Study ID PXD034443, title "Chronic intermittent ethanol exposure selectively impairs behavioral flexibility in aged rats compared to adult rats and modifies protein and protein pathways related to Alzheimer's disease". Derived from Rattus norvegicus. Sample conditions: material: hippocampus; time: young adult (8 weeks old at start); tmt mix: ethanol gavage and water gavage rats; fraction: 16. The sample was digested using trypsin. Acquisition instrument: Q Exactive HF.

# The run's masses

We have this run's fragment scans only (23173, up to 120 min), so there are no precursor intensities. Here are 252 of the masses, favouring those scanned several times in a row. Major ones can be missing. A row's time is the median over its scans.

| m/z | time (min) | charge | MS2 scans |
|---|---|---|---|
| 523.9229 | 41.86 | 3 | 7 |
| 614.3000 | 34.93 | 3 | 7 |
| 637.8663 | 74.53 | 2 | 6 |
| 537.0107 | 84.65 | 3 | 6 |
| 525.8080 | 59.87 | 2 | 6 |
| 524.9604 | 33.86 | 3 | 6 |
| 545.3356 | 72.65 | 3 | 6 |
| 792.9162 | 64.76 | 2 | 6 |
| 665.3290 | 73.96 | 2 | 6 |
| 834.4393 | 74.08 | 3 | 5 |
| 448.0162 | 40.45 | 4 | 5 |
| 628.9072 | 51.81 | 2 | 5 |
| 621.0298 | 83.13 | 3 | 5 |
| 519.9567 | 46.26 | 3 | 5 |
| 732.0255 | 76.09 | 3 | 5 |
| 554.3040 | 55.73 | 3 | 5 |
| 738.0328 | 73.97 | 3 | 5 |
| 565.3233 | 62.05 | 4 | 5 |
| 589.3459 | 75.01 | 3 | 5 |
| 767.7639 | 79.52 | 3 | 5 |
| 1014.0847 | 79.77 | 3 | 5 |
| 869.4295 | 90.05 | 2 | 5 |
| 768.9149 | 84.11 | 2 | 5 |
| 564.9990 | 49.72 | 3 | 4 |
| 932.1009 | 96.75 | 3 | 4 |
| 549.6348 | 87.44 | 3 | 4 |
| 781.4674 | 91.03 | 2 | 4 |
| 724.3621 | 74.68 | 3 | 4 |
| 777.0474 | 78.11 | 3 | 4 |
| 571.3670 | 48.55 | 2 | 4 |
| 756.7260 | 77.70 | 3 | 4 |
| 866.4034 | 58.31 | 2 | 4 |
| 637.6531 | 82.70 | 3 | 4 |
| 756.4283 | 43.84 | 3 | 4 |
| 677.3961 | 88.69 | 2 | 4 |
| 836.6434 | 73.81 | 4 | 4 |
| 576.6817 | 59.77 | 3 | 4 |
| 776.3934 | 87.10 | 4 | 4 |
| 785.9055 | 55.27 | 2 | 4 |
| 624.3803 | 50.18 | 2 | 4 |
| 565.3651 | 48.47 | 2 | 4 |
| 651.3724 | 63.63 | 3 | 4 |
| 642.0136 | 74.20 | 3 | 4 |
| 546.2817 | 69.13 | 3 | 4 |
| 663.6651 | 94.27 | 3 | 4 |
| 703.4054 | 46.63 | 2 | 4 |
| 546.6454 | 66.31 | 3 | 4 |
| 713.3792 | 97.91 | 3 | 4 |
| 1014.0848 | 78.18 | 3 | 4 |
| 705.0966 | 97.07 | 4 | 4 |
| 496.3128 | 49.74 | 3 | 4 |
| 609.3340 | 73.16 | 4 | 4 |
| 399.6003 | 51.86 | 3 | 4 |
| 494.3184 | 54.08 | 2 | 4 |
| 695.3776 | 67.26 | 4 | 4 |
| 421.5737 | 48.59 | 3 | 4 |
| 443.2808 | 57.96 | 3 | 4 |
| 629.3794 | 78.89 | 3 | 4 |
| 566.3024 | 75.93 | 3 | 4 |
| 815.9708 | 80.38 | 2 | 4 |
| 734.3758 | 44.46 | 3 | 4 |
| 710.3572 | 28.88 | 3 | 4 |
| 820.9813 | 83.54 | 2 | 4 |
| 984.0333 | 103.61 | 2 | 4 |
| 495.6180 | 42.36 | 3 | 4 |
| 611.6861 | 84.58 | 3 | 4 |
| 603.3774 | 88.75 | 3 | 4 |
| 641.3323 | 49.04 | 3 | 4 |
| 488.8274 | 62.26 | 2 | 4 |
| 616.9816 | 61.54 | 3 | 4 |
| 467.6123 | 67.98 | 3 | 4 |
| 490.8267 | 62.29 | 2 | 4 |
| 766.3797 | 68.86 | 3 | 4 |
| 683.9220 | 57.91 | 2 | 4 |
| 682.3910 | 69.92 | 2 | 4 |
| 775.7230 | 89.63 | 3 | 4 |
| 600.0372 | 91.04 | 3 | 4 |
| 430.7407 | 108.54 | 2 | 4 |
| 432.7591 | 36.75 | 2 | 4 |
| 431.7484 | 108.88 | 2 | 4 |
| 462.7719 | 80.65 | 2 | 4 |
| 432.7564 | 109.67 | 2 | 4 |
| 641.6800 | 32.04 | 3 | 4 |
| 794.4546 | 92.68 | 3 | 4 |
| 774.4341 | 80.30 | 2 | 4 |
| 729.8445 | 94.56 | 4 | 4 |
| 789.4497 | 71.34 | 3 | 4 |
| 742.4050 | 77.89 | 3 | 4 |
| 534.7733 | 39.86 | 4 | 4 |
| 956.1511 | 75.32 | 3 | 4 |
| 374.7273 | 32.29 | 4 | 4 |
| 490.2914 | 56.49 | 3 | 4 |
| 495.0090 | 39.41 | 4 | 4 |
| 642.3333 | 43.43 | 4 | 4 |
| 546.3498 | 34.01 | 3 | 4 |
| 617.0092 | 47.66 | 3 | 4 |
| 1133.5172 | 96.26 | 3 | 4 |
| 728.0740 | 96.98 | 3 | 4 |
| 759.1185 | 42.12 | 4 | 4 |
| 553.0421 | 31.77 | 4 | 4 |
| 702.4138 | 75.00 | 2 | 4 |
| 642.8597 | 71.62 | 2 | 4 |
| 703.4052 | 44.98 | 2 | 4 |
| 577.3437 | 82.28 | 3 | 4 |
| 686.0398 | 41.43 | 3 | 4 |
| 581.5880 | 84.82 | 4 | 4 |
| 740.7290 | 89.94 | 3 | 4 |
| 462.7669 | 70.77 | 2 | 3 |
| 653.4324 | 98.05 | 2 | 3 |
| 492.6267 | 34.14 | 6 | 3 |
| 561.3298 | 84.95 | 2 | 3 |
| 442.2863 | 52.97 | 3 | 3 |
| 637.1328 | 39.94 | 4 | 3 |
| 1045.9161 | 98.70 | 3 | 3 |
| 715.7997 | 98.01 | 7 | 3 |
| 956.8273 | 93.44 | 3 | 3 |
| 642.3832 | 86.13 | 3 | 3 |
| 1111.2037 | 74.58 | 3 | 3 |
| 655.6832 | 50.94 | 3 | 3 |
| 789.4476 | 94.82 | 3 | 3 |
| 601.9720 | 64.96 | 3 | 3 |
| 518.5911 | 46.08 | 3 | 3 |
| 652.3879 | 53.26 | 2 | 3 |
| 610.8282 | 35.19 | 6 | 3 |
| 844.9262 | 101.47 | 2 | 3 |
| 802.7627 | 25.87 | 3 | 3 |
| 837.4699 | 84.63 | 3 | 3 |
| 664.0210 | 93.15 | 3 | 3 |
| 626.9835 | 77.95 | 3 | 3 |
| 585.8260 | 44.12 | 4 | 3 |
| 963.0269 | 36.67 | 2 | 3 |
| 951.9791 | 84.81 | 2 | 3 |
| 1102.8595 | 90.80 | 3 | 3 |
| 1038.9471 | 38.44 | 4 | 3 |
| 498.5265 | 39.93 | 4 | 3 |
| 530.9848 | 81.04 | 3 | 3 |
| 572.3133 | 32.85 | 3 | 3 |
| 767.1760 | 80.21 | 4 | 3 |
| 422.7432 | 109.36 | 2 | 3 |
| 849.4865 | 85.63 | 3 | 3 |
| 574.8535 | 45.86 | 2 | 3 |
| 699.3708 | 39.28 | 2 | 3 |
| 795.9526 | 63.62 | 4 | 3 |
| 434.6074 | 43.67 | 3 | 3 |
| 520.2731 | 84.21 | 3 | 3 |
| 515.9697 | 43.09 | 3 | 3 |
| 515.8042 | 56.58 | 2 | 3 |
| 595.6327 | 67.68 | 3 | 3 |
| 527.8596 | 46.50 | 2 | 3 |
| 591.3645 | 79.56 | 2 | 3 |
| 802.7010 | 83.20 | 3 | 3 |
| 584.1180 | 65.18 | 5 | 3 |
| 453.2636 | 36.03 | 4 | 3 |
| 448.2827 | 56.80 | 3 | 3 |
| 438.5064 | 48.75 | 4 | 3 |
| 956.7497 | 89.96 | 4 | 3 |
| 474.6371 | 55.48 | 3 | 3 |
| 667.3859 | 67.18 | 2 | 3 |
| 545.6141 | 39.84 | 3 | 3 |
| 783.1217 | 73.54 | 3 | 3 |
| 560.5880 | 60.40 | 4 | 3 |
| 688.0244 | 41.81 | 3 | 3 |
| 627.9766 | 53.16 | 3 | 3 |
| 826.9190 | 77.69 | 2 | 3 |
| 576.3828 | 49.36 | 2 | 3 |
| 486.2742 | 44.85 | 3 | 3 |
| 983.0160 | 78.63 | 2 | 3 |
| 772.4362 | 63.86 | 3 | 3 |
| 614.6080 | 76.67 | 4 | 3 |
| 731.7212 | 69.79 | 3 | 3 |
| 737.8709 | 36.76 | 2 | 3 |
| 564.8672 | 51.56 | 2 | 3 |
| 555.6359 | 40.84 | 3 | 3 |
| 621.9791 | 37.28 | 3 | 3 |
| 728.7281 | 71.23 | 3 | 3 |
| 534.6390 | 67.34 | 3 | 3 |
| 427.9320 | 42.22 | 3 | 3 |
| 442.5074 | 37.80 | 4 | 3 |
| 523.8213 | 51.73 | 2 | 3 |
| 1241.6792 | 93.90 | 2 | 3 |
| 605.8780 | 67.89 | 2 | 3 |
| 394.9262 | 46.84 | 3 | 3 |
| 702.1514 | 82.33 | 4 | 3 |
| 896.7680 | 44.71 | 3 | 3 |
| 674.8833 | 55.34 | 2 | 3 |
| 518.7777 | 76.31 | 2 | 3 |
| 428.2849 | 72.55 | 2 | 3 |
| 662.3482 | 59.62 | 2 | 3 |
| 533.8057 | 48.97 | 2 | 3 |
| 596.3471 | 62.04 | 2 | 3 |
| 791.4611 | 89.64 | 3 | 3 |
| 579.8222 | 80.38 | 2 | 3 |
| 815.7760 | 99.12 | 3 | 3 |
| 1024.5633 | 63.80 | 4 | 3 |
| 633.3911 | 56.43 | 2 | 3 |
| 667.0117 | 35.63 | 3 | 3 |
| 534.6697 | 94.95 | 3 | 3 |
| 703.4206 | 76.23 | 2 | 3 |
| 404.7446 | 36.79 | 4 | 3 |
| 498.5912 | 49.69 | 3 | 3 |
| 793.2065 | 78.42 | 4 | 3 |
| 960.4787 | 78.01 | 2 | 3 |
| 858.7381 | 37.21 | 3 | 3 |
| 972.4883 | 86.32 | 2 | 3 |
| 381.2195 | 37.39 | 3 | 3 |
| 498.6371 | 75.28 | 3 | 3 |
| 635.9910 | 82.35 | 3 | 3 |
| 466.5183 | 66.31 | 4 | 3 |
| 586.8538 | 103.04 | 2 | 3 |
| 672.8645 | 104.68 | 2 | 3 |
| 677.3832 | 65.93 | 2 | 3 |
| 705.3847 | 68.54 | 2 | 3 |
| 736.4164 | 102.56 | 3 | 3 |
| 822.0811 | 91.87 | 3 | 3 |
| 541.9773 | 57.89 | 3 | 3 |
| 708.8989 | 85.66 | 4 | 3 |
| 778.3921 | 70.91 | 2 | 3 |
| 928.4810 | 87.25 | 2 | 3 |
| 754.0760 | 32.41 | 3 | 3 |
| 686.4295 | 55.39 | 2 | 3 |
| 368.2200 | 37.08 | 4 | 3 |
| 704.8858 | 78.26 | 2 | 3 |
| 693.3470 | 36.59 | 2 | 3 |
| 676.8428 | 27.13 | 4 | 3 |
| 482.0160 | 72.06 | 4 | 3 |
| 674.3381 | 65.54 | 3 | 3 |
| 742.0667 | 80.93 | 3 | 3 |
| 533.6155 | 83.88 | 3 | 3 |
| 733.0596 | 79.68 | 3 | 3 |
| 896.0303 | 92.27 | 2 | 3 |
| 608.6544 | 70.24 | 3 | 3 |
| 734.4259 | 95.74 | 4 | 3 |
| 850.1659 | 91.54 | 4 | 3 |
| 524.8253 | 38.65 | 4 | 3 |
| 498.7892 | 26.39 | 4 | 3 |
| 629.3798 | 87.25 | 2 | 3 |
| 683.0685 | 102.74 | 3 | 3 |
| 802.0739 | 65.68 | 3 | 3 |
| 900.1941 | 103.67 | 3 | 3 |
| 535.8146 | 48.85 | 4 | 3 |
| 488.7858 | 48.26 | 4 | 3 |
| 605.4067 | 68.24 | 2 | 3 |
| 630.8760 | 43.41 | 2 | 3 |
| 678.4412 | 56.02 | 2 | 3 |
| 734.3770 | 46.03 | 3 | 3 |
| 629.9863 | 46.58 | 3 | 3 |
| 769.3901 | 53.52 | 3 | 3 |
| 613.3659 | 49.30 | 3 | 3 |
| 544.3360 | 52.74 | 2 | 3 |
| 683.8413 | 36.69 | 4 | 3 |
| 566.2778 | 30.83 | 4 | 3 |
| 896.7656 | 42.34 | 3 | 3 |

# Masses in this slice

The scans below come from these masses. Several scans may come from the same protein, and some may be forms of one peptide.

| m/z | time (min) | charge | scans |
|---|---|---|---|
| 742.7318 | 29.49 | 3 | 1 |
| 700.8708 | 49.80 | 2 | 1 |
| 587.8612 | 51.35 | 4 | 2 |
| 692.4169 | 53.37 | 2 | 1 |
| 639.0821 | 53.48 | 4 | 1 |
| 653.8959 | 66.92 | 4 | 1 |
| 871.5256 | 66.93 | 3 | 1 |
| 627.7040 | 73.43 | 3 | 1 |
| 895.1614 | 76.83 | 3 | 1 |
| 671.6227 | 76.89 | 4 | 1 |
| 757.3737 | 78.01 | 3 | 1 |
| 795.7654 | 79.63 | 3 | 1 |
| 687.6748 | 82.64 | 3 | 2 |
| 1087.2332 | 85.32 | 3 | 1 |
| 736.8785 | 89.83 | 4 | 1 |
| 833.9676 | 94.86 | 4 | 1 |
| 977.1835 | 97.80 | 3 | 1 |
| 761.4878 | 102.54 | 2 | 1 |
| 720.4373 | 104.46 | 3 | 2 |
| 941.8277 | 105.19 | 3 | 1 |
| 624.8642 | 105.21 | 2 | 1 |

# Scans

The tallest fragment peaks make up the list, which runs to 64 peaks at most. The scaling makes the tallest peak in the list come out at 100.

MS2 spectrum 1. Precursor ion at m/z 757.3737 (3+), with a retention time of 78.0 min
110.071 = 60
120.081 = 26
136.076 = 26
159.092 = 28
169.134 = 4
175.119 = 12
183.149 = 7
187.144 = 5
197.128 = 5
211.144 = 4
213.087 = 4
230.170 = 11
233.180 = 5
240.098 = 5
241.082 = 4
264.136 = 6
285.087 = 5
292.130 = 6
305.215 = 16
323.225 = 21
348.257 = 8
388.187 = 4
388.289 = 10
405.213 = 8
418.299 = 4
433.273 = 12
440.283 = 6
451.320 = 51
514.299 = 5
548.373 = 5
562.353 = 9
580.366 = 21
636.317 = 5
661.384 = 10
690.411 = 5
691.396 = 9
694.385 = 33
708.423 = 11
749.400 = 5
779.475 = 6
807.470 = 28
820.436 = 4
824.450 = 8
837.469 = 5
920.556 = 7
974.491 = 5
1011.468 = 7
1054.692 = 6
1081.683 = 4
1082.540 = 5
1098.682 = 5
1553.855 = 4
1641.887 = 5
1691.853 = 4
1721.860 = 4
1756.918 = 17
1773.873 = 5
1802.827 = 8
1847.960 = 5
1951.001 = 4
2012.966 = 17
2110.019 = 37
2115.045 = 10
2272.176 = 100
Labelled peaks: none made
Suggested sequence: unassigned

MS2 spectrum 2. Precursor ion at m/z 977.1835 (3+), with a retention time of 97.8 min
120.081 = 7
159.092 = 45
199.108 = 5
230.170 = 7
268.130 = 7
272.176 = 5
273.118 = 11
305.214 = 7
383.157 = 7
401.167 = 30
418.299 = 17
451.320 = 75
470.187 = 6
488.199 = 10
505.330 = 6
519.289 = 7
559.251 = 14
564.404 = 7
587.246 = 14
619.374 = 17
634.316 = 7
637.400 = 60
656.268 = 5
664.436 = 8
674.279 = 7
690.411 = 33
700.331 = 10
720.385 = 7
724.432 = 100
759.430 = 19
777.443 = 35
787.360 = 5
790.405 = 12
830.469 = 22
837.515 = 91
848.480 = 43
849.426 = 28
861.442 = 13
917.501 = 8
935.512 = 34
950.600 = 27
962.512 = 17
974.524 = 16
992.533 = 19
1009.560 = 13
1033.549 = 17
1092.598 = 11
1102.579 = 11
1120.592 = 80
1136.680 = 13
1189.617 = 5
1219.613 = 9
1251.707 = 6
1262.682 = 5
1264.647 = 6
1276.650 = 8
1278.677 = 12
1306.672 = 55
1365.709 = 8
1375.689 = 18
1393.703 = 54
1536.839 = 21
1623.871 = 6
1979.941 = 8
Labelled peaks: {"451.320": "y1 +K[+304.2071]", "637.400": "y2 +W", "724.432": "y3 +S", "837.515": "y4 +L", "950.600": "y5 +I", "1136.680": "y6 +W", "1251.707": "y7 +D", "1536.839": "y10 +PTS", "1623.871": "y11 +S", "418.299": "b1 +[+304.2071]-L", "505.330": "b2 +S", "619.374": "b3 +N", "690.411": "b4 +A", "777.443": "b5 +S", "848.480": "b6 +A", "935.512": "b7 +S", "992.533": "b8 +G", "1120.592": "b9 +Q", "1306.672": "b10 +W", "1393.703": "b11 +S", "1979.941": "b16", "759.430": "b5-H2O", "830.469": "b6-H2O", "917.501": "b7-H2O", "974.524": "b8-H2O", "1102.579": "b9-H2O", "1375.689": "b11-H2O", "1092.598": "a9", "1278.677": "a10", "1365.709": "a11", "199.108": "int PT", "273.118": "int SNA", "401.167": "int PTSD", "587.246": "int PTSDW", "700.331": "int PTSDWI", "159.092": "W immonium", "305.214": "intact tag"}
Suggested sequence: [+304.2071]-LSNASASGQWSPTSDWILSWK[+304.2071] [confident, 99%]
From: HID1 domain containing (Hid1, D4A0C3)

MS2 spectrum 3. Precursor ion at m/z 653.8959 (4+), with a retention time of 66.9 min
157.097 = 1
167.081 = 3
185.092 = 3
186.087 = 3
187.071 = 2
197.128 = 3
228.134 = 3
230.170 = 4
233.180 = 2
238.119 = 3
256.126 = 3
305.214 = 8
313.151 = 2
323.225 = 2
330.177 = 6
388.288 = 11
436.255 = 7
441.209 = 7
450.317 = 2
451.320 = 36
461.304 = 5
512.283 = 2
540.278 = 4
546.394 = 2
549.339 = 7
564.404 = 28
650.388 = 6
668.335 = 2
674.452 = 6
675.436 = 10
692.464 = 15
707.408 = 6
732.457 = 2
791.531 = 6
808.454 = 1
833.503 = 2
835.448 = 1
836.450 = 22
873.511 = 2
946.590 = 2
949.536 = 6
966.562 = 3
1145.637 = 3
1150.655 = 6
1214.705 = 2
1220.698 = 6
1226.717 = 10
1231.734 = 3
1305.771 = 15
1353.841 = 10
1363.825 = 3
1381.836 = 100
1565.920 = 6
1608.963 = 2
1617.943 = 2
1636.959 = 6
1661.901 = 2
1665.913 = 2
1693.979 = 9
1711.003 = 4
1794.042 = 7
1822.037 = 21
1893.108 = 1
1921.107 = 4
Labelled peaks: {"451.320": "y1 +K[+304.2071]", "564.404": "y2 +L", "692.464": "y3 +Q", "791.531": "y4 +V", "1231.734": "y9", "436.255": "b1 +[+304.2071]-M", "549.339": "b2 +I", "650.388": "b3 +T", "707.408": "b4 +G", "836.450": "b5 +E", "949.536": "b6 +I", "1381.836": "b7 +K[+304.2071]", "1565.920": "b9 +PS", "1636.959": "b10 +A", "1693.979": "b11 +G", "1822.037": "b12 +Q", "1921.107": "b13 +V", "546.394": "y2-H2O", "674.452": "y3-H2O", "675.436": "y3-NH3", "1214.705": "y9-NH3", "1363.825": "b7-H2O", "808.454": "a5", "1353.841": "a7", "1608.963": "a10", "1794.042": "a12", "1893.108": "a13", "157.097": "int PS-CO", "167.081": "int PS-H2O", "185.092": "int PS", "186.087": "int GQ", "187.071": "int GE", "228.134": "int QV", "313.151": "int PSAG", "441.209": "int PSAGQ", "540.278": "int PSAGQV", "732.457": "int GEIK[+304.2071]", "305.214": "intact tag"}
Suggested sequence: [+304.2071]-MITGEIK[+304.2071]PSAGQVQLK[+304.2071] [confident, 99%]
From: ATP-binding cassette, subfamily A (ABC1), member 8a (Abca8a, D3ZCF8)

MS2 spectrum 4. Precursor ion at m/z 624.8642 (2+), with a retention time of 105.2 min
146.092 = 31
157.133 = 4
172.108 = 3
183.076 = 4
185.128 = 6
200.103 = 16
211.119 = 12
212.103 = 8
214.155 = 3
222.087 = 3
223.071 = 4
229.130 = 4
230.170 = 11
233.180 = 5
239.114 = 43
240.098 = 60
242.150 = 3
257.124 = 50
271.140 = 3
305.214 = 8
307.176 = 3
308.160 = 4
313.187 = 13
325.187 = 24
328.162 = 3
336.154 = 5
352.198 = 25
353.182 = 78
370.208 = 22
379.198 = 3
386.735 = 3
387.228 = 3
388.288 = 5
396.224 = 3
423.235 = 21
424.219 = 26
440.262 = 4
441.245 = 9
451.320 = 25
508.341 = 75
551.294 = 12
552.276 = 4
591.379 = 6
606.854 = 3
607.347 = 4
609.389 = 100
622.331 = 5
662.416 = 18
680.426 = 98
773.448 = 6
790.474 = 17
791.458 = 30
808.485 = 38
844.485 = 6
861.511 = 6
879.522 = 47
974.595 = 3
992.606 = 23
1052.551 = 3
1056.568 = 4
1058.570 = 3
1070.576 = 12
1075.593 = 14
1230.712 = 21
Labelled peaks: none made
Suggested sequence: no peptide assigned

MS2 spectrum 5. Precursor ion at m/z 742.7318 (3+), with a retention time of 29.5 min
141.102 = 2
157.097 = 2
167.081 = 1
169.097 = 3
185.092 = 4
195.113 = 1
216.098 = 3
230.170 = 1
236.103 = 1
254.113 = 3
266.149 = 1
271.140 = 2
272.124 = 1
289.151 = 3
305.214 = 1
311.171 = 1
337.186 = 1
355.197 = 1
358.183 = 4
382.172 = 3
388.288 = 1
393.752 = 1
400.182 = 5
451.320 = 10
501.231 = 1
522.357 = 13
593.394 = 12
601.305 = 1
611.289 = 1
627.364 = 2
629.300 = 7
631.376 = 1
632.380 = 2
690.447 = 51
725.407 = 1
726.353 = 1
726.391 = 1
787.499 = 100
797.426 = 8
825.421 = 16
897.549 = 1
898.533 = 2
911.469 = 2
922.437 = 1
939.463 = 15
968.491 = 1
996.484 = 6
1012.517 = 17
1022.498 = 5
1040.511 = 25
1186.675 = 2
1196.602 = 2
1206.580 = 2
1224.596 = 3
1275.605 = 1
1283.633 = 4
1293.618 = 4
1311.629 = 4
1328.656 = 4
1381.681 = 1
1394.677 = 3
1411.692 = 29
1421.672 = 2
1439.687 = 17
Labelled peaks: {"451.320": "y1 +K[+304.2071]", "522.357": "y2 +A", "593.394": "y3 +A", "690.447": "y4 +P", "787.499": "y5 +P", "1186.675": "y9", "358.183": "b3 +NSR", "629.300": "b6 +PSS", "726.353": "b7 +P", "825.421": "b8 +V", "939.463": "b9 +N", "1040.511": "b10 +T", "1224.596": "b12 +PS", "1311.629": "b13 +S", "1439.687": "b14 +Q", "898.533": "y6-NH3", "611.289": "b6-H2O", "922.437": "b9-NH3", "1022.498": "b10-H2O", "1206.580": "b12-H2O", "1293.618": "b13-H2O", "1421.672": "b14-H2O", "601.305": "a6", "797.426": "a8", "911.469": "a9", "1012.517": "a10", "1196.602": "a12", "1283.633": "a13", "1411.692": "a14", "141.102": "int PA-CO", "157.097": "int PS-CO", "167.081": "int PS-H2O", "169.097": "int PA", "185.092": "int PS", "195.113": "int PP", "216.098": "int NT", "254.113": "int PSS-H2O", "266.149": "int PPA", "272.124": "int PSS", "311.171": "int PVN", "337.186": "int PPAA", "400.182": "int NTPS", "305.214": "intact tag"}
Suggested sequence: NSRPSSPVNTPSSQPPAAK[+304.2071] [confident, 99%]
From: ENAH, actin regulator (Enah, A0A8I6GMP8)

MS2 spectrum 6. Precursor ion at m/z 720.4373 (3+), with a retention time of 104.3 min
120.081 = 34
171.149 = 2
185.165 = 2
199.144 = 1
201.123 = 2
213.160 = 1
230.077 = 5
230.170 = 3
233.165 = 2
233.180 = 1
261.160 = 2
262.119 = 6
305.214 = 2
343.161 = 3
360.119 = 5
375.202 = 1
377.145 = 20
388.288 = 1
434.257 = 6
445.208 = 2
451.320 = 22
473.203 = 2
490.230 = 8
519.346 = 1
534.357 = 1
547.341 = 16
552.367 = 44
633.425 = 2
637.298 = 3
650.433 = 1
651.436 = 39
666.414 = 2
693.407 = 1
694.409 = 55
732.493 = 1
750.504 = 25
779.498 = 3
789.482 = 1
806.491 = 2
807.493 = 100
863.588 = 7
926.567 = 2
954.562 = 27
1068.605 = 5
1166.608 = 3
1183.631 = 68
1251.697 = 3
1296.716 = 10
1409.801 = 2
Labelled peaks: {"451.320": "y1 +K[+304.2071]", "552.367": "y2 +T", "651.436": "y3 +V", "750.504": "y4 +V", "863.588": "y5 +L", "434.257": "b1 +[+304.2071]-E", "547.341": "b2 +I", "694.409": "b3 +F", "807.493": "b4 +L", "954.562": "b5 +F", "1068.605": "b6 +N", "1183.631": "b7 +D", "1296.716": "b8 +L", "1409.801": "b9 +L", "534.357": "y2-H2O", "633.425": "y3-H2O", "732.493": "y4-H2O", "789.482": "b4-H2O", "1166.608": "b7-NH3", "519.346": "a2", "666.414": "a3", "779.498": "a4", "926.567": "a5", "171.149": "int VV-CO", "185.165": "int LV-CO", "199.144": "int VV", "201.123": "int VT", "213.160": "int LV", "230.077": "int ND", "233.165": "int IF-CO", "261.160": "int IF", "262.119": "int FN", "343.161": "int NDL", "375.202": "int LFN", "377.145": "int FND", "490.230": "int LFND", "120.081": "F immonium", "305.214": "intact tag"}
Suggested sequence: [+304.2071]-EIFLFNDLLVVTK[+304.2071] [confident, 99%]
From: IQ motif and SEC7 domain-containing protein 1 (Iqsec1, A0A0G2JUG7)

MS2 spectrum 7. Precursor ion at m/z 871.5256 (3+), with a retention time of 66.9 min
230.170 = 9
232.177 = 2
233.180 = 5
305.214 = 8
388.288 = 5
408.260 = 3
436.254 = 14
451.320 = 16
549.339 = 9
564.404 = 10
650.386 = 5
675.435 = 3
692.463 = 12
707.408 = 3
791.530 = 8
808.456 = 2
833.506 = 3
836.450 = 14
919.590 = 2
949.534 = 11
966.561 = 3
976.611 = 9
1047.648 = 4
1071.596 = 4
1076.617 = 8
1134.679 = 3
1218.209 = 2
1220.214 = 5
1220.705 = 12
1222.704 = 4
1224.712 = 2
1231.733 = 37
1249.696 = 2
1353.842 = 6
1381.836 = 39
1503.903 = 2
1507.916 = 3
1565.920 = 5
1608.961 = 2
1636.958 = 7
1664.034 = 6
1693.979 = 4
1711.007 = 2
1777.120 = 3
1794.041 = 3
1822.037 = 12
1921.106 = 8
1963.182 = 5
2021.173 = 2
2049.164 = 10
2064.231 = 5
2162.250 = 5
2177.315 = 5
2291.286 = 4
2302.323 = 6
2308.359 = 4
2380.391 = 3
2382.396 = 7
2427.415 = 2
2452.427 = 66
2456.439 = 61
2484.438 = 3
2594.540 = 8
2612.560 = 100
The same neutral mass as scan 3, at another charge and at about the same time. The peaks in common include scan 3's b11, b12, b13, y1, y2, y3, y4 and y9.
Labelled peaks: {"451.320": "y1 +K[+304.2071]", "564.404": "y2 +L", "692.463": "y3 +Q", "791.530": "y4 +V", "919.590": "y5 +Q", "976.611": "y6 +G", "1047.648": "y7 +A", "1134.679": "y8 +S", "1231.733": "y9 +P", "1664.034": "y10 +K[+304.2071]", "1777.120": "y11 +I", "1963.182": "y13 +GE", "2064.231": "y14 +T", "2177.315": "y15 +I", "436.254": "b1 +[+304.2071]-M", "549.339": "b2 +I", "650.386": "b3 +T", "707.408": "b4 +G", "836.450": "b5 +E", "949.534": "b6 +I", "1381.836": "b7 +K[+304.2071]", "1565.920": "b9 +PS", "1636.958": "b10 +A", "1693.979": "b11 +G", "1822.037": "b12 +Q", "1921.106": "b13 +V", "2049.164": "b14 +Q", "2162.250": "b15 +L", "675.435": "y3-NH3", "408.260": "a1", "808.456": "a5", "1353.842": "a7", "1608.961": "a10", "1794.041": "a12", "2021.173": "a14", "2612.560": "precursor", "305.214": "intact tag"}
Suggested sequence: [+304.2071]-MITGEIK[+304.2071]PSAGQVQLK[+304.2071] [confident, 99%]
From: ATP-binding cassette, subfamily A (ABC1), member 8a (Abca8a, D3ZCF8)

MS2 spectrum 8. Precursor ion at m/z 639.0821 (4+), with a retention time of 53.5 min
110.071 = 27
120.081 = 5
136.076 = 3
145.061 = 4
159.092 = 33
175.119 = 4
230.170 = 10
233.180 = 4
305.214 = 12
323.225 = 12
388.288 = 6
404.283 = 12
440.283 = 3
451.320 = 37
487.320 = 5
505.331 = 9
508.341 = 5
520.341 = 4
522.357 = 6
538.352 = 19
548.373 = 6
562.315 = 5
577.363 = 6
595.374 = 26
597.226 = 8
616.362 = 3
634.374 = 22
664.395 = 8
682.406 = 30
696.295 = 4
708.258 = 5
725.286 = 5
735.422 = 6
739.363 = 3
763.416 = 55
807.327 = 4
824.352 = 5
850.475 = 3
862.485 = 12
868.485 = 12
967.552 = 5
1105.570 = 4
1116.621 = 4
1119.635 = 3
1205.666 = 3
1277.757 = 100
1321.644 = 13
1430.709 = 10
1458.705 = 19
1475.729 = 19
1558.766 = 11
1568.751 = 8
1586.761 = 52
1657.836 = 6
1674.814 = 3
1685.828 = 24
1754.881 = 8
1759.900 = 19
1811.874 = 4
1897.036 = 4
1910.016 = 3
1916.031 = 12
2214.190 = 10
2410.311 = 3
Labelled peaks: {"451.320": "y1 +K[+304.2071]", "538.352": "y2 +S", "595.374": "y3 +G", "682.406": "y4 +S", "868.485": "y5 +W", "967.552": "y6 +V", "404.283": "b1 +[+304.2071]-V", "505.331": "b2 +T", "634.374": "b3 +E", "763.416": "b4 +E", "862.485": "b5 +V", "1105.570": "b7 +QD", "1321.644": "b9 +TD", "1458.705": "b10 +H", "1586.761": "b11 +Q", "1685.828": "b12 +V", "520.341": "y2-H2O", "577.363": "y3-H2O", "664.395": "y4-H2O", "850.475": "y5-H2O", "1674.814": "y12-NH3", "487.320": "b2-H2O", "616.362": "b3-H2O", "1568.751": "b11-H2O", "735.422": "a4", "1430.709": "a10", "1558.766": "a11", "1657.836": "a12", "145.061": "int SG", "110.071": "H immonium", "159.092": "W immonium", "305.214": "intact tag"}
Suggested sequence: [+304.2071]-VTEEVQDTDHQVWSGSK[+304.2071] [confident, 99%]
From: Protein OS-9 (Os9, Q5RKH6)

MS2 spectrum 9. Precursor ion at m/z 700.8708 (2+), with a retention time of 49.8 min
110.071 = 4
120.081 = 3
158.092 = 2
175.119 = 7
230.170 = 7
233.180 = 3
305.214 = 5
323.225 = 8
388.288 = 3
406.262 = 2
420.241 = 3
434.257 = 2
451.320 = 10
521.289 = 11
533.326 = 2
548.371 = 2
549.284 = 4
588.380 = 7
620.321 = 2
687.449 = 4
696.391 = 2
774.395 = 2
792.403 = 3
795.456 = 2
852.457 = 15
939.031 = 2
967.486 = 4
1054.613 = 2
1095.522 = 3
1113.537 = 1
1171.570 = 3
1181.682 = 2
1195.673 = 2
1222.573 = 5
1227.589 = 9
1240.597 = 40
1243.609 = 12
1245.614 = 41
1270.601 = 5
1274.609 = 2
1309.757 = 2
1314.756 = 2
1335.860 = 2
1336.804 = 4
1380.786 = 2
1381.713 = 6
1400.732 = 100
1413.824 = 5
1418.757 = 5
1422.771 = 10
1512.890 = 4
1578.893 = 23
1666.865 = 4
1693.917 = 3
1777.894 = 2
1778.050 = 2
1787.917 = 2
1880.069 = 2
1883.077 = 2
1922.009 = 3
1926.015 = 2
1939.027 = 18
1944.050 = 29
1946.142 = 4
Labelled peaks: {"175.119": "y1 +R", "852.457": "y8", "967.486": "y9 +D", "434.257": "b1 +[+304.2071]-E", "549.284": "b2 +D", "620.321": "b3 +A", "792.403": "b5 +AT", "1113.537": "b8 +FSS", "158.092": "y1-NH3", "774.395": "b5-H2O", "1095.522": "b8-H2O", "406.262": "a1", "521.289": "a2", "1400.732": "precursor", "120.081": "F immonium", "305.214": "intact tag"}
Suggested sequence: [+304.2071]-EDAATFSSLR [fairly confident, 90%]
From: Bicaudal D homolog 2 (Drosophila) (Bicd2, Q496Z1)

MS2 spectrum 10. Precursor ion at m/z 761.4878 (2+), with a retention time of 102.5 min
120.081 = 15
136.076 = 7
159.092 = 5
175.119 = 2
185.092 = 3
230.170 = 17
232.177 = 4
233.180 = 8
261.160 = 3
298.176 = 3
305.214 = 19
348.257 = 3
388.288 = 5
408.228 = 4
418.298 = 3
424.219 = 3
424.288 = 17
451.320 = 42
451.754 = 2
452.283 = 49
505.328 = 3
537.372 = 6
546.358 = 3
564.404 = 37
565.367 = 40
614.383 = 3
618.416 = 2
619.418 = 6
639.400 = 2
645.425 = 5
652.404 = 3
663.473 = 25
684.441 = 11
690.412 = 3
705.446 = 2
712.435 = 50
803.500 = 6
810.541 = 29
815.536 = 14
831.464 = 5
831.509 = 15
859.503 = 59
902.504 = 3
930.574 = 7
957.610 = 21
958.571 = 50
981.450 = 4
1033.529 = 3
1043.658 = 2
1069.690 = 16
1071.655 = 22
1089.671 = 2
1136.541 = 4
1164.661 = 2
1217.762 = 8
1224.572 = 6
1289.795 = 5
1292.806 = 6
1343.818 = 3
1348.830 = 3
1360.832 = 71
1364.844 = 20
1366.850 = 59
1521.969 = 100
Labelled peaks: {"451.320": "y1 +K[+304.2071]", "564.404": "y2 +L", "663.473": "y3 +V", "810.541": "y4 +F", "957.610": "y5 +F", "452.283": "b1 +[+304.2071]-F", "565.367": "b2 +L", "712.435": "b3 +F", "859.503": "b4 +F", "958.571": "b5 +V", "1071.655": "b6 +L", "424.288": "a1", "537.372": "a2", "684.441": "a3", "831.509": "a4", "930.574": "a5", "1043.658": "a6", "1521.969": "precursor", "261.160": "int LF", "408.228": "int LFF", "120.081": "F immonium", "305.214": "intact tag"}
Suggested sequence: [+304.2071]-FLFFVLK[+304.2071] [confident, 99%]
From: HID1 domain containing (Hid1, D4A0C3)

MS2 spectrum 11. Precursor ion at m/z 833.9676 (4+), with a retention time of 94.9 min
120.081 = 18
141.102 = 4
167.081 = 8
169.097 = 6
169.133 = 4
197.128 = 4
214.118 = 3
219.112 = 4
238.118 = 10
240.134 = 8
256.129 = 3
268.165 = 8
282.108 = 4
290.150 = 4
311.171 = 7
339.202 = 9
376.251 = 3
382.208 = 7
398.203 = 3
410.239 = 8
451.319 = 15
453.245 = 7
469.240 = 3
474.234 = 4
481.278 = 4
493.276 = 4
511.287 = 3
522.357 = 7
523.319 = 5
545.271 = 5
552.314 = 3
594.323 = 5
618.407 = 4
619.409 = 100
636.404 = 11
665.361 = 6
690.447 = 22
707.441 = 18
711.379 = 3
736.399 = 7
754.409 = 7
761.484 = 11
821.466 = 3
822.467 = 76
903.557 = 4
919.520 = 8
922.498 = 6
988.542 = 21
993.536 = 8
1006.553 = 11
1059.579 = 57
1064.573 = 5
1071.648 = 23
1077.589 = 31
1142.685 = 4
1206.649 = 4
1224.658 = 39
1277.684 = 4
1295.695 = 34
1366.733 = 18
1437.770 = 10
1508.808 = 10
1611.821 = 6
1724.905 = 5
Labelled peaks: {"451.319": "y1 +K[+304.2071]", "522.357": "y2 +A", "619.409": "y3 +P", "690.447": "y4 +A", "761.484": "y5 +A", "903.557": "y7 +AA", "1071.648": "y9 +PA", "1142.685": "y10 +A", "376.251": "b1 +[+304.2071]-A", "523.319": "b2 +F", "636.404": "b3 +L", "707.441": "b4 +A", "822.467": "b5 +D", "919.520": "b6 +P", "1006.553": "b7 +S", "1077.589": "b8 +A", "1224.658": "b9 +F", "1295.695": "b10 +A", "1366.733": "b11 +A", "1437.770": "b12 +A", "1508.808": "b13 +A", "988.542": "b7-H2O", "1059.579": "b8-H2O", "1206.649": "b9-H2O", "1277.684": "b10-H2O", "141.102": "int AP-CO", "169.097": "int AP", "169.133": "int PV-CO", "197.128": "int PV", "214.118": "int AAA", "219.112": "int AF", "238.118": "int PSA-H2O", "240.134": "int AAP", "256.129": "int PSA", "268.165": "int APV", "290.150": "int AFA", "311.171": "int AAAP", "339.202": "int AAPV", "382.208": "int PAAAA", "410.239": "int PVAAA", "453.245": "int PAAAAA", "474.234": "int PSAFA", "511.287": "int PVAAAT", "545.271": "int PSAFAA", "120.081": "F immonium"}
Suggested sequence: [+304.2071]-AFLADPSAFAAAAPVAAATTAAPAAAAAPAK[+304.2071] [confident, 99%]
From: Large ribosomal subunit protein uL10 (Rplp0, P19945)

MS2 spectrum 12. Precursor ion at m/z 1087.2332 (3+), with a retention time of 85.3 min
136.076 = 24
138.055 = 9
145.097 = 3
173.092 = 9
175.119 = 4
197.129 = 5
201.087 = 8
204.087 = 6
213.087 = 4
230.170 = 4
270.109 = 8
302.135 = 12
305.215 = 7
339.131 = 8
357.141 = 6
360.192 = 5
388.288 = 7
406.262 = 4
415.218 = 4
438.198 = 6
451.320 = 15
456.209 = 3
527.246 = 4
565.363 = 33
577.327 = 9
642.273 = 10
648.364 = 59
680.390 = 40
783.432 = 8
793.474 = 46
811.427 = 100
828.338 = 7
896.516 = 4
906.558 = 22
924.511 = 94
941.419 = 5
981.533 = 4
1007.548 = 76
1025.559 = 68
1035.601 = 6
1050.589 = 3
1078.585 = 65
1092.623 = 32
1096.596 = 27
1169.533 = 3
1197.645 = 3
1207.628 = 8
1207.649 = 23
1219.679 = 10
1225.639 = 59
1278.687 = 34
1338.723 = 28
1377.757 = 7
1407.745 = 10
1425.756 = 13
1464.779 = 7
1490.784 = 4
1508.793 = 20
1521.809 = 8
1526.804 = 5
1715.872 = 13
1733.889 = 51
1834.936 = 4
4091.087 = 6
Labelled peaks: {"451.320": "y1 +K[+304.2071]", "565.363": "y2 +N", "680.390": "y3 +D", "793.474": "y4 +L", "906.558": "y5 +I", "1035.601": "y6 +E", "1092.623": "y7 +G", "1207.649": "y8 +D", "1278.687": "y9 +A", "1377.757": "y10 +V", "1464.779": "y11 +S", "1521.809": "y12 +G", "1733.889": "y14 +PD", "1834.936": "y15 +T", "406.262": "b1 +[+304.2071]-T", "577.327": "b3 +GN", "648.364": "b4 +A", "811.427": "b5 +Y", "924.511": "b6 +L", "1025.559": "b7 +T", "1096.596": "b8 +A", "1225.639": "b9 +E", "1338.723": "b10 +L", "1425.756": "b11 +S", "1526.804": "b12 +T", "1715.872": "y14-H2O", "1007.548": "b7-H2O", "1078.585": "b8-H2O", "1207.628": "b9-H2O", "1407.745": "b11-H2O", "1508.793": "b12-H2O", "783.432": "a5", "896.516": "a6", "1197.645": "a9", "145.097": "int TA-CO", "173.092": "int TA", "201.087": "int AE", "213.087": "int PD", "270.109": "int PDG", "302.135": "int TAE", "357.141": "int PDGS", "415.218": "int LTAE", "456.209": "int PDGSV", "527.246": "int PDGSVA", "136.076": "Y immonium", "305.215": "intact tag"}
Suggested sequence: [+304.2071]-TGNAYLTAELSTPDGSVADGEILDNK[+304.2071] [confident, 99%]
From: Tripartite motif-containing protein 2 (Trim2, D3ZQG6)

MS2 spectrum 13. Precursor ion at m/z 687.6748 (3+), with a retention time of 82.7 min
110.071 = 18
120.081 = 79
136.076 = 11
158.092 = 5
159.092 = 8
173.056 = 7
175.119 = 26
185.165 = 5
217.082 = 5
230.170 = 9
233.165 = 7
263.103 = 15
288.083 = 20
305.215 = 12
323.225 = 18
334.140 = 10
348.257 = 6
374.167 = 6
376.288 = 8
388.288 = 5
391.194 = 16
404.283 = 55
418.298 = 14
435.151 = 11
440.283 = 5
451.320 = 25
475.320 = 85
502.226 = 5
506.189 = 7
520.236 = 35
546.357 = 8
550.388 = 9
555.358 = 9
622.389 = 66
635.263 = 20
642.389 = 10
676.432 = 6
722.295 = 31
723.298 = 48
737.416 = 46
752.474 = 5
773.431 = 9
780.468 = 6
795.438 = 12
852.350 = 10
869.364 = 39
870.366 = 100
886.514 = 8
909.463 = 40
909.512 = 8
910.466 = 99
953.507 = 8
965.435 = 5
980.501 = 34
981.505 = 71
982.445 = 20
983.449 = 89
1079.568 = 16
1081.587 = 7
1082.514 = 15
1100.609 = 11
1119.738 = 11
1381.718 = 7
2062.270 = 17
Labelled peaks: {"175.119": "y1 +R", "391.194": "y3 +SE", "520.236": "y4 +E", "635.263": "y5 +D", "722.295": "y6 +S", "869.364": "y7 +F", "982.445": "y8 +L", "404.283": "b1 +[+304.2071]-V", "475.320": "b2 +A", "622.389": "b3 +F", "737.416": "b4 +D", "909.463": "b6 +GD", "980.501": "b7 +A", "1079.568": "b8 +V", "158.092": "y1-NH3", "374.167": "y3-NH3", "502.226": "y4-H2O", "376.288": "a1", "173.056": "int DG", "217.082": "int ES", "263.103": "int FD", "288.083": "int DGD", "334.140": "int AFD", "435.151": "int FDGD", "120.081": "F immonium", "305.215": "intact tag"}
Suggested sequence: [+304.2071]-VAFDGDAVLFSDESER [confident, 99%]
From: 5'-nucleotidase, cytosolic IA (Nt5c1a, A0A8I5ZYY7)

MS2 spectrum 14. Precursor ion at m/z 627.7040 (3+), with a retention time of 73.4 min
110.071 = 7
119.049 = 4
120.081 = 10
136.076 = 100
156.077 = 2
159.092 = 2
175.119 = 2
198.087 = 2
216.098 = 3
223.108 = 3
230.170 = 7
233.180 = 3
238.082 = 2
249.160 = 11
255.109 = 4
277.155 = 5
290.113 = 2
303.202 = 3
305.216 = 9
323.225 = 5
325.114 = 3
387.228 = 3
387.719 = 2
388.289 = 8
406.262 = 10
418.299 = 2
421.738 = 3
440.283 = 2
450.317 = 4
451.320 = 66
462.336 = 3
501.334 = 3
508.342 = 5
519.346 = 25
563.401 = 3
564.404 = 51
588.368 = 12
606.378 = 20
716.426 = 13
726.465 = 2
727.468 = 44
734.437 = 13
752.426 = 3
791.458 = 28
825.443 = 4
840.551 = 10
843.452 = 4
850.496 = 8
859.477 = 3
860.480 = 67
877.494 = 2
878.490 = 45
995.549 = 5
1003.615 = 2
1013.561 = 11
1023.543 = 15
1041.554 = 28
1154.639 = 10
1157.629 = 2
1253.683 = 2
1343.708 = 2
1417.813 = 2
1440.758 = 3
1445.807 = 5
Labelled peaks: {"451.320": "y1 +K[+304.2071]", "564.404": "y2 +L", "727.468": "y3 +Y", "840.551": "y4 +L", "1003.615": "y5 +Y", "406.262": "b1 +[+304.2071]-T", "519.346": "b2 +L", "606.378": "b3 +S", "734.437": "b4 +Q", "791.458": "b5 +G", "878.490": "b6 +S", "1041.554": "b7 +Y", "1154.639": "b8 +L", "501.334": "b2-H2O", "588.368": "b3-H2O", "716.426": "b4-H2O", "860.480": "b6-H2O", "1023.543": "b7-H2O", "850.496": "a6", "1013.561": "a7", "198.087": "int SQ-H2O", "216.098": "int SQ", "249.160": "int YL-CO", "277.155": "int YL", "136.076": "Y immonium", "305.216": "intact tag"}
Suggested sequence: [+304.2071]-TLSQGSYLYLK[+304.2071] [confident, 99%]
From: Protein TANC2 (Tanc2, F1LTE0)

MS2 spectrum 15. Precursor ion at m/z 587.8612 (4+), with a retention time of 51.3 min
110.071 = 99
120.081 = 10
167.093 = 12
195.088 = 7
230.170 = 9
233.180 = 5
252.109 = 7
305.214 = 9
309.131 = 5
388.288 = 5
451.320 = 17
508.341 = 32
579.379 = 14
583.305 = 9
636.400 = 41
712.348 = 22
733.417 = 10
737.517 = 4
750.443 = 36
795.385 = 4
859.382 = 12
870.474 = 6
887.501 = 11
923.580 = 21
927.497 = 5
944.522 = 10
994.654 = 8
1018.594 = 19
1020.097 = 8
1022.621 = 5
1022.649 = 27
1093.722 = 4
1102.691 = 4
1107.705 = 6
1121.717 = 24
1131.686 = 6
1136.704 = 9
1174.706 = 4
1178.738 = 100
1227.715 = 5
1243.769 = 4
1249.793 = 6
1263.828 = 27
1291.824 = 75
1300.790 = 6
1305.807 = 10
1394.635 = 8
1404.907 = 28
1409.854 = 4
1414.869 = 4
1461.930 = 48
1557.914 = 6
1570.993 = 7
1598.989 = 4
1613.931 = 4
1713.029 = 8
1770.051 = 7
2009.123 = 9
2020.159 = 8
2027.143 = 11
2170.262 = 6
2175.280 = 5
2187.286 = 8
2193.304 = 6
Labelled peaks: {"451.320": "y1 +K[+304.2071]", "508.341": "y2 +G", "579.379": "y3 +A", "636.400": "y4 +G", "750.443": "y5 +N", "887.501": "y6 +H", "944.522": "y7 +G", "1227.715": "y10 +GLL", "737.517": "b1 +[+304.2071]-K[+304.2071]", "923.580": "b3 +GE", "1022.649": "b4 +V", "1121.717": "b5 +V", "1178.738": "b6 +G", "1291.824": "b7 +L", "1404.907": "b8 +L", "1461.930": "b9 +G", "1598.989": "b10 +H", "1713.029": "b11 +N", "1770.051": "b12 +G", "733.417": "y5-NH3", "870.474": "y6-NH3", "927.497": "y7-NH3", "994.654": "a4", "1093.722": "a5", "1263.828": "a7", "1570.993": "a10", "167.093": "int GH-CO", "195.088": "int GH", "252.109": "int HN", "309.131": "int GHN", "110.071": "H immonium", "305.214": "intact tag"}
Suggested sequence: [+304.2071]-K[+304.2071]GEVVGLLGHNGAGK[+304.2071] [confident, 99%]
From: ATP-binding cassette, subfamily A (ABC1), member 8a (Abca8a, D3ZCF8)

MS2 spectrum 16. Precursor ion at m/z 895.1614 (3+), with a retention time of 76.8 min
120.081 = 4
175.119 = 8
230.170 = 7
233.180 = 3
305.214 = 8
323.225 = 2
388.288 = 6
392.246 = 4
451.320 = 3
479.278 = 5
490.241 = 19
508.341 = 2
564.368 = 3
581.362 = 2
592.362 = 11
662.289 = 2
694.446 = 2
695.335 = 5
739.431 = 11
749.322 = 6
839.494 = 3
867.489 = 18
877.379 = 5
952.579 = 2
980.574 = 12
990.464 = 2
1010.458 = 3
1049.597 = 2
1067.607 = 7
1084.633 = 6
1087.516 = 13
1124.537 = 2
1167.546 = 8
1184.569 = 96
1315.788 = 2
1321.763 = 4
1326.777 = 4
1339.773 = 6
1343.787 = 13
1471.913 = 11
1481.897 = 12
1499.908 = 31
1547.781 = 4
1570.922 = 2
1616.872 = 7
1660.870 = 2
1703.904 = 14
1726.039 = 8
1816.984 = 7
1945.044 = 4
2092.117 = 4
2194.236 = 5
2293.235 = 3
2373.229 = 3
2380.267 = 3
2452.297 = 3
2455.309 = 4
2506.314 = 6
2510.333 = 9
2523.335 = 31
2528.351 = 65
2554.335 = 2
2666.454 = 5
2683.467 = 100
Labelled peaks: {"175.119": "y1 +R", "490.241": "y3 +WE", "662.289": "y5 +GD", "749.322": "y6 +S", "877.379": "y7 +Q", "990.464": "y8 +L", "1087.516": "y9 +P", "1184.569": "y10 +P", "1616.872": "y11 +K[+304.2071]", "1703.904": "y12 +S", "1816.984": "y13 +I", "1945.044": "y14 +Q", "2092.117": "y15 +F", "392.246": "b1 +[+304.2071]-S", "479.278": "b2 +S", "592.362": "b3 +I", "739.431": "b4 +F", "867.489": "b5 +Q", "980.574": "b6 +I", "1067.607": "b7 +S", "1499.908": "b8 +K[+304.2071]", "2194.236": "b15", "1167.546": "y10-NH3", "1049.597": "b7-H2O", "1481.897": "b8-H2O", "564.368": "a3", "839.494": "a5", "952.579": "a6", "1471.913": "a8", "2683.467": "precursor", "120.081": "F immonium", "305.214": "intact tag"}
Suggested sequence: [+304.2071]-SSIFQISK[+304.2071]PPLQSGDWER [confident, 99%]
From: Regulator of G-protein signaling 7-binding protein (Rgs7bp, Q5FVH8)

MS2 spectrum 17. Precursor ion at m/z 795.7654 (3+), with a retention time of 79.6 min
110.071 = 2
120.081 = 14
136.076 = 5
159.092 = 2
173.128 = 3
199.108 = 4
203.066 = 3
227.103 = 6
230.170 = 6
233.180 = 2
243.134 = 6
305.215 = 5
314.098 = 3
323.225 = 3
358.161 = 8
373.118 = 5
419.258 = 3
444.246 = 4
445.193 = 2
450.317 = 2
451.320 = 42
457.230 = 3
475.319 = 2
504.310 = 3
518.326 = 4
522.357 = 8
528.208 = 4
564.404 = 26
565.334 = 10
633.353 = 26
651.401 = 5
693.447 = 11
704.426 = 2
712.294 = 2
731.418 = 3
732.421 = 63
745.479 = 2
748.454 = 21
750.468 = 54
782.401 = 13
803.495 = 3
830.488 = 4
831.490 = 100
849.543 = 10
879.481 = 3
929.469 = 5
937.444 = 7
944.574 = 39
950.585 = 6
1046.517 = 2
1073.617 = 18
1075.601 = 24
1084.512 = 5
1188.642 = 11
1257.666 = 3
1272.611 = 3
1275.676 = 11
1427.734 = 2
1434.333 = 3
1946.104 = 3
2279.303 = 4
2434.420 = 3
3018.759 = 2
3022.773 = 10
Labelled peaks: {"451.320": "y1 +K[+304.2071]", "564.404": "y2 +I", "693.447": "y3 +E", "750.468": "y4 +G", "849.543": "y5 +V", "950.585": "y6 +T", "419.258": "b1 +[+304.2071]-N", "518.326": "b2 +V", "633.353": "b3 +D", "732.421": "b4 +V", "831.490": "b5 +V", "944.574": "b6 +L", "1073.617": "b7 +E", "1188.642": "b8 +D", "1275.676": "b9 +S", "1257.666": "b9-H2O", "704.426": "a4", "803.495": "a5", "203.066": "int DS", "243.134": "int LE", "358.161": "int LED", "445.193": "int LEDS", "457.230": "int VLED", "305.215": "intact tag"}
Suggested sequence: [+304.2071]-NVDVVLEDSC[+57.0215]TVGEIK[+304.2071] [confident, 99%]
From: FAS-associated factor 1 (Faf1, A6JYZ8)

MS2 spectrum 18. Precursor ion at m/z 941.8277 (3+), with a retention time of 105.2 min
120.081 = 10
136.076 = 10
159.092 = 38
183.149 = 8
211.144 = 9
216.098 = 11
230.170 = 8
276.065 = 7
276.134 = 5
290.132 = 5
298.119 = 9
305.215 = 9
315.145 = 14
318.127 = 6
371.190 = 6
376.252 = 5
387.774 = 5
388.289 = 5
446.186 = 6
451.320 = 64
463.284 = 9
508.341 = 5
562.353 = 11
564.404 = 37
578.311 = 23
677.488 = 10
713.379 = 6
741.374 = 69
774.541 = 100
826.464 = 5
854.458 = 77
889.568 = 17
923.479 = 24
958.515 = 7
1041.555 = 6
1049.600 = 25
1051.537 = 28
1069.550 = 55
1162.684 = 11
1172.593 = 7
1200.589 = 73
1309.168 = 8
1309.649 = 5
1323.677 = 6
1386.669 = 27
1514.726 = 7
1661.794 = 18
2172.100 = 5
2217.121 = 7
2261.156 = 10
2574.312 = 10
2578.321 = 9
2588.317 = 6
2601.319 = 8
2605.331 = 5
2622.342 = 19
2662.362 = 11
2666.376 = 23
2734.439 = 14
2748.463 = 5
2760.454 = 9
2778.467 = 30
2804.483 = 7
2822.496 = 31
Labelled peaks: {"451.320": "y1 +K[+304.2071]", "564.404": "y2 +I", "677.488": "y3 +L", "774.541": "y4 +P", "387.774": "y4++", "889.568": "y5 +D", "1049.600": "y6 +C[+57.0215]", "1162.684": "y7 +I", "578.311": "b3 +[+304.2071]-GSE", "741.374": "b4 +Y", "854.458": "b5 +L", "1069.550": "b7 +SQ", "1200.589": "b8 +M", "1386.669": "b9 +W", "1514.726": "b10 +Q", "1661.794": "b11 +F", "923.479": "b6-H2O", "1051.537": "b7-H2O", "713.379": "a4", "826.464": "a5", "1041.555": "a7", "1172.593": "a8", "183.149": "int PL-CO", "211.144": "int PL", "216.098": "int SQ", "276.065": "int C[+57.0215]D", "276.134": "int QF", "290.132": "int MW-CO", "315.145": "int WQ", "318.127": "int MW", "446.186": "int QMW", "120.081": "F immonium", "136.076": "Y immonium", "159.092": "W immonium", "305.215": "intact tag"}
Suggested sequence: [+304.2071]-GSEYLSQMWQFIC[+57.0215]DPLIK[+304.2071] [confident, 99%]
From: Ran-binding protein 6 (Ranbp6, D4A634)

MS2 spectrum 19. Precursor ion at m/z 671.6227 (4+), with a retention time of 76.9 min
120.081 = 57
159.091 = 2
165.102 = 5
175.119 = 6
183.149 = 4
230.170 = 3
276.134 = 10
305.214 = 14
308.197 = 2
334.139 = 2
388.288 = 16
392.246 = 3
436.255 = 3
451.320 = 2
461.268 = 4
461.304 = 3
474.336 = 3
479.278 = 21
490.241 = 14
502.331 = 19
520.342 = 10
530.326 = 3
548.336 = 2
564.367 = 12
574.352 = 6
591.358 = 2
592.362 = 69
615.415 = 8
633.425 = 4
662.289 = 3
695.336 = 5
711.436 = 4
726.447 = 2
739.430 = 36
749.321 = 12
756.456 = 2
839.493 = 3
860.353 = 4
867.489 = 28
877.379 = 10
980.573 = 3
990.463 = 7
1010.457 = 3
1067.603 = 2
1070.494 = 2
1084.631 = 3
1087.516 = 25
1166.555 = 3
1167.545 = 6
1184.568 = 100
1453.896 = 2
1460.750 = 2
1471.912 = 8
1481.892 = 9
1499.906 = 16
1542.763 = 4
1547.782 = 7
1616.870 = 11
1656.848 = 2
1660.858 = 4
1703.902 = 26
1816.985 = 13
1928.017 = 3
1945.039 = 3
Same neutral mass as scan 16, at another charge and at about the same time. The peaks in common include that scan's y7, y8, y9, y10, y11, y12, y13 and y14.
Labelled peaks: {"175.119": "y1 +R", "490.241": "y3 +WE", "662.289": "y5 +GD", "749.321": "y6 +S", "877.379": "y7 +Q", "990.463": "y8 +L", "1087.516": "y9 +P", "1184.568": "y10 +P", "1616.870": "y11 +K[+304.2071]", "1703.902": "y12 +S", "1816.985": "y13 +I", "1945.039": "y14 +Q", "392.246": "b1 +[+304.2071]-S", "479.278": "b2 +S", "592.362": "b3 +I", "739.430": "b4 +F", "867.489": "b5 +Q", "980.573": "b6 +I", "1067.603": "b7 +S", "1499.906": "b8 +K[+304.2071]", "860.353": "y7-NH3", "1070.494": "y9-NH3", "1166.555": "y10-H2O", "1167.545": "y10-NH3", "1928.017": "y14-NH3", "461.268": "b2-H2O", "574.352": "b3-H2O", "1481.892": "b8-H2O", "564.367": "a3", "711.436": "a4", "839.493": "a5", "1471.912": "a8", "276.134": "int FQ", "308.197": "int PPL", "436.255": "int PPLQ", "502.331": "int SK[+304.2071]-H2O", "520.342": "int SK[+304.2071]", "615.415": "int ISK[+304.2071]-H2O", "633.425": "int ISK[+304.2071]", "120.081": "F immonium", "159.091": "W immonium", "305.214": "intact tag"}
Suggested sequence: [+304.2071]-SSIFQISK[+304.2071]PPLQSGDWER [confident, 99%]
From: Regulator of G-protein signaling 7-binding protein (Rgs7bp, Q5FVH8)

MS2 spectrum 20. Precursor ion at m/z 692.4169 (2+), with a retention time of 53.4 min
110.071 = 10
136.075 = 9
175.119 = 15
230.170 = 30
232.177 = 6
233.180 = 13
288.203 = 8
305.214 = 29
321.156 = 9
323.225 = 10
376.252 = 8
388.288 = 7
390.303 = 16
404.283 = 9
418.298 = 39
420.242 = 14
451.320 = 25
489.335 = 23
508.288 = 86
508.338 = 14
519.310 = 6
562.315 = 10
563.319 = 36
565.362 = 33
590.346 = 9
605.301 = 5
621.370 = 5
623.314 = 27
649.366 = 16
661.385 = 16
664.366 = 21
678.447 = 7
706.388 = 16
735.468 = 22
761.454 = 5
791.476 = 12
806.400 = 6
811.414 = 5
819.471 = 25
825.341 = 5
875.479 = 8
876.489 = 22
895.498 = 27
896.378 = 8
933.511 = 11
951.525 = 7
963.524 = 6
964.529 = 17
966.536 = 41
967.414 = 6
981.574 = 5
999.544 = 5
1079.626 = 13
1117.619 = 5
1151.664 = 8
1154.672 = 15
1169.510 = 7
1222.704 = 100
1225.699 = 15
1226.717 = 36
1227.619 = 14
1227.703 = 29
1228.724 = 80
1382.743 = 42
Labelled peaks: {"451.320": "y1 +K[+304.2071]", "508.338": "y2 +G", "565.362": "y3 +G", "678.447": "y4 +L", "735.468": "y5 +G", "895.498": "y6 +C[+57.0215]", "966.536": "y7 +A", "418.298": "b1 +[+304.2071]-L", "489.335": "b2 +A", "649.366": "b3 +C[+57.0215]", "706.388": "b4 +G", "819.471": "b5 +L", "876.489": "b6 +G", "933.511": "b7 +G", "390.303": "a1", "621.370": "a3", "791.476": "a5", "305.214": "intact tag"}
Suggested sequence: [+304.2071]-LAC[+57.0215]GLGGK[+304.2071] [confident, 99%]
From: Ran-binding protein 6 (Ranbp6, D4A634)

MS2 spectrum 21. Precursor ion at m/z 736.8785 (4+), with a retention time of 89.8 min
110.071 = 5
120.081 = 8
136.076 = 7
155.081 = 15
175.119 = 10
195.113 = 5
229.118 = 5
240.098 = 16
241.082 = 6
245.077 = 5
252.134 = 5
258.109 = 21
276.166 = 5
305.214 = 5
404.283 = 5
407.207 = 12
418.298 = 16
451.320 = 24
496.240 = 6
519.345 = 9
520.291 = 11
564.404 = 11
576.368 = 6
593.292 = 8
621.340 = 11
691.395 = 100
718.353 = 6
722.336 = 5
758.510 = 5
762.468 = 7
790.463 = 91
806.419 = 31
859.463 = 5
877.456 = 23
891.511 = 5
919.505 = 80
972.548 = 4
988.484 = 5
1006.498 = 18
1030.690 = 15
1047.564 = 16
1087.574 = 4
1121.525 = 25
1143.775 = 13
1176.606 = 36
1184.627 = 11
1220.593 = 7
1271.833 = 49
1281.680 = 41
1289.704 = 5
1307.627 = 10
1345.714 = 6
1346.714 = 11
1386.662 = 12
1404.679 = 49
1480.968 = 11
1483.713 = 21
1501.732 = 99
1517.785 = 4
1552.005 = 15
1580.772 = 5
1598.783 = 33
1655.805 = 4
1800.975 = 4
Labelled peaks: {"175.119": "y1 +R", "276.166": "y2 +T", "407.207": "y3 +M", "520.291": "y4 +L", "621.340": "y5 +T", "806.419": "y7 +AN", "877.456": "y8 +A", "1006.498": "y9 +E", "1121.525": "y10 +D", "1220.593": "y11 +V", "1307.627": "y12 +S", "1404.679": "y13 +P", "1501.732": "y14 +P", "1598.783": "y15 +P", "1655.805": "y16 +G", "418.298": "b1 +[+304.2071]-L", "519.345": "b2 +T", "576.368": "b3 +G", "691.395": "b4 +D", "790.463": "b5 +V", "919.505": "b6 +E", "1047.564": "b7 +Q", "1176.606": "b8 +E", "1346.714": "b10 +LG", "252.134": "y4-NH3++", "718.353": "y6-NH3", "988.484": "y9-H2O", "1386.662": "y13-H2O", "1483.713": "y14-H2O", "1580.772": "y15-H2O", "762.468": "a5", "891.511": "a6", "155.081": "int GP", "195.113": "int PP", "229.118": "int VE", "240.098": "int EQ-H2O", "245.077": "int DE", "258.109": "int EQ", "496.240": "int PPSVD", "593.292": "int PPPSVD", "305.214": "intact tag"}
Suggested sequence: [+304.2071]-LTGDVEQELGPPPSVDEAANTLMTR [confident, 99%]
From: a variant or close relative of Protein TANC2 (Tanc2, F1LTE0)
Probably mixed in: [+304.2071]-K[+304.2071]PPVLQPLALPPDLSVGQALER (4+, m/z 737.45): y8 859.463, y9 972.548, b4 1030.690, y10 1087.574, b5 1143.775, y11 1184.627, b6 1271.833, y12 1281.680

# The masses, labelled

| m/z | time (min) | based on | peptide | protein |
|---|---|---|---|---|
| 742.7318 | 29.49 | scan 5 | NSRPSSPVNTPSSQPPAAK[+304.2071] | Enah |
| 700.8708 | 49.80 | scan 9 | [+304.2071]-EDAATFSSLR | Bicd2 |
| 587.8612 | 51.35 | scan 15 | [+304.2071]-K[+304.2071]GEVVGLLGHNGAGK[+304.2071] | Abca8a |
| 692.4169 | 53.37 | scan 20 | [+304.2071]-LAC[+57.0215]GLGGK[+304.2071] | Ranbp6 |
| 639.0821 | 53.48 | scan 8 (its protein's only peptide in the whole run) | [+304.2071]-VTEEVQDTDHQVWSGSK[+304.2071] | Os9 (rests on one peptide) |
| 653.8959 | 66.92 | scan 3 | [+304.2071]-MITGEIK[+304.2071]PSAGQVQLK[+304.2071] | Abca8a |
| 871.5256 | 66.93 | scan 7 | [+304.2071]-MITGEIK[+304.2071]PSAGQVQLK[+304.2071] | Abca8a |
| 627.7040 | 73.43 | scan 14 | [+304.2071]-TLSQGSYLYLK[+304.2071] | Tanc2 |
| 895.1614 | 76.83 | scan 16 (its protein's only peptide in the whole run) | [+304.2071]-SSIFQISK[+304.2071]PPLQSGDWER | Rgs7bp (rests on one peptide) |
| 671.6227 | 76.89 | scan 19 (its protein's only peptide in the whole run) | [+304.2071]-SSIFQISK[+304.2071]PPLQSGDWER | Rgs7bp (rests on one peptide) |
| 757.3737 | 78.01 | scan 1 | unknown | - |
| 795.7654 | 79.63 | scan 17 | [+304.2071]-NVDVVLEDSC[+57.0215]TVGEIK[+304.2071] | Faf1 |
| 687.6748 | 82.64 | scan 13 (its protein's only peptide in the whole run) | [+304.2071]-VAFDGDAVLFSDESER | Nt5c1a (rests on one peptide) |
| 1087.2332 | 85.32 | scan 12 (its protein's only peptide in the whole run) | [+304.2071]-TGNAYLTAELSTPDGSVADGEILDNK[+304.2071] | Trim2 (rests on one peptide) |
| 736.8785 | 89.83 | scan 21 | [+304.2071]-LTGDVEQELGPPPSVDEAANTLMTR | a variant or close relative of Tanc2 |
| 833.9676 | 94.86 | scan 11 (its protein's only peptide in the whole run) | [+304.2071]-AFLADPSAFAAAAPVAAATTAAPAAAAAPAK[+304.2071] | Rplp0 (rests on one peptide) |
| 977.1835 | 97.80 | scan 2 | [+304.2071]-LSNASASGQWSPTSDWILSWK[+304.2071] | Hid1 |
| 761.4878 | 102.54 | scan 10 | [+304.2071]-FLFFVLK[+304.2071] | Hid1 |
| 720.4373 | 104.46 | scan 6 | [+304.2071]-EIFLFNDLLVVTK[+304.2071] | Iqsec1 |
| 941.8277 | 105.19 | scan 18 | [+304.2071]-GSEYLSQMWQFIC[+57.0215]DPLIK[+304.2071] | Ranbp6 |
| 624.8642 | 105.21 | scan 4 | unknown | - |

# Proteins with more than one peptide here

- Scans 2 and 10: 2 peptides of HID1 domain containing (Hid1, D4A0C3). These scans cover residues 385-391 and 669-689 of its 788 residues.
- Scans 3, 7 and 15: 2 peptides of ATP-binding cassette, subfamily A (ABC1), member 8a (Abca8a, D3ZCF8). These scans cover residues 1318-1332 and 1338-1353 of its 1624 residues.
- Scans 14 and 21: 2 peptides of Protein TANC2 (Tanc2, F1LTE0) or of its close relatives.
- Scans 18 and 20: 2 peptides of Ran-binding protein 6 (Ranbp6, D4A634). These scans cover residues 354-361 and 746-763 of its 1105 residues.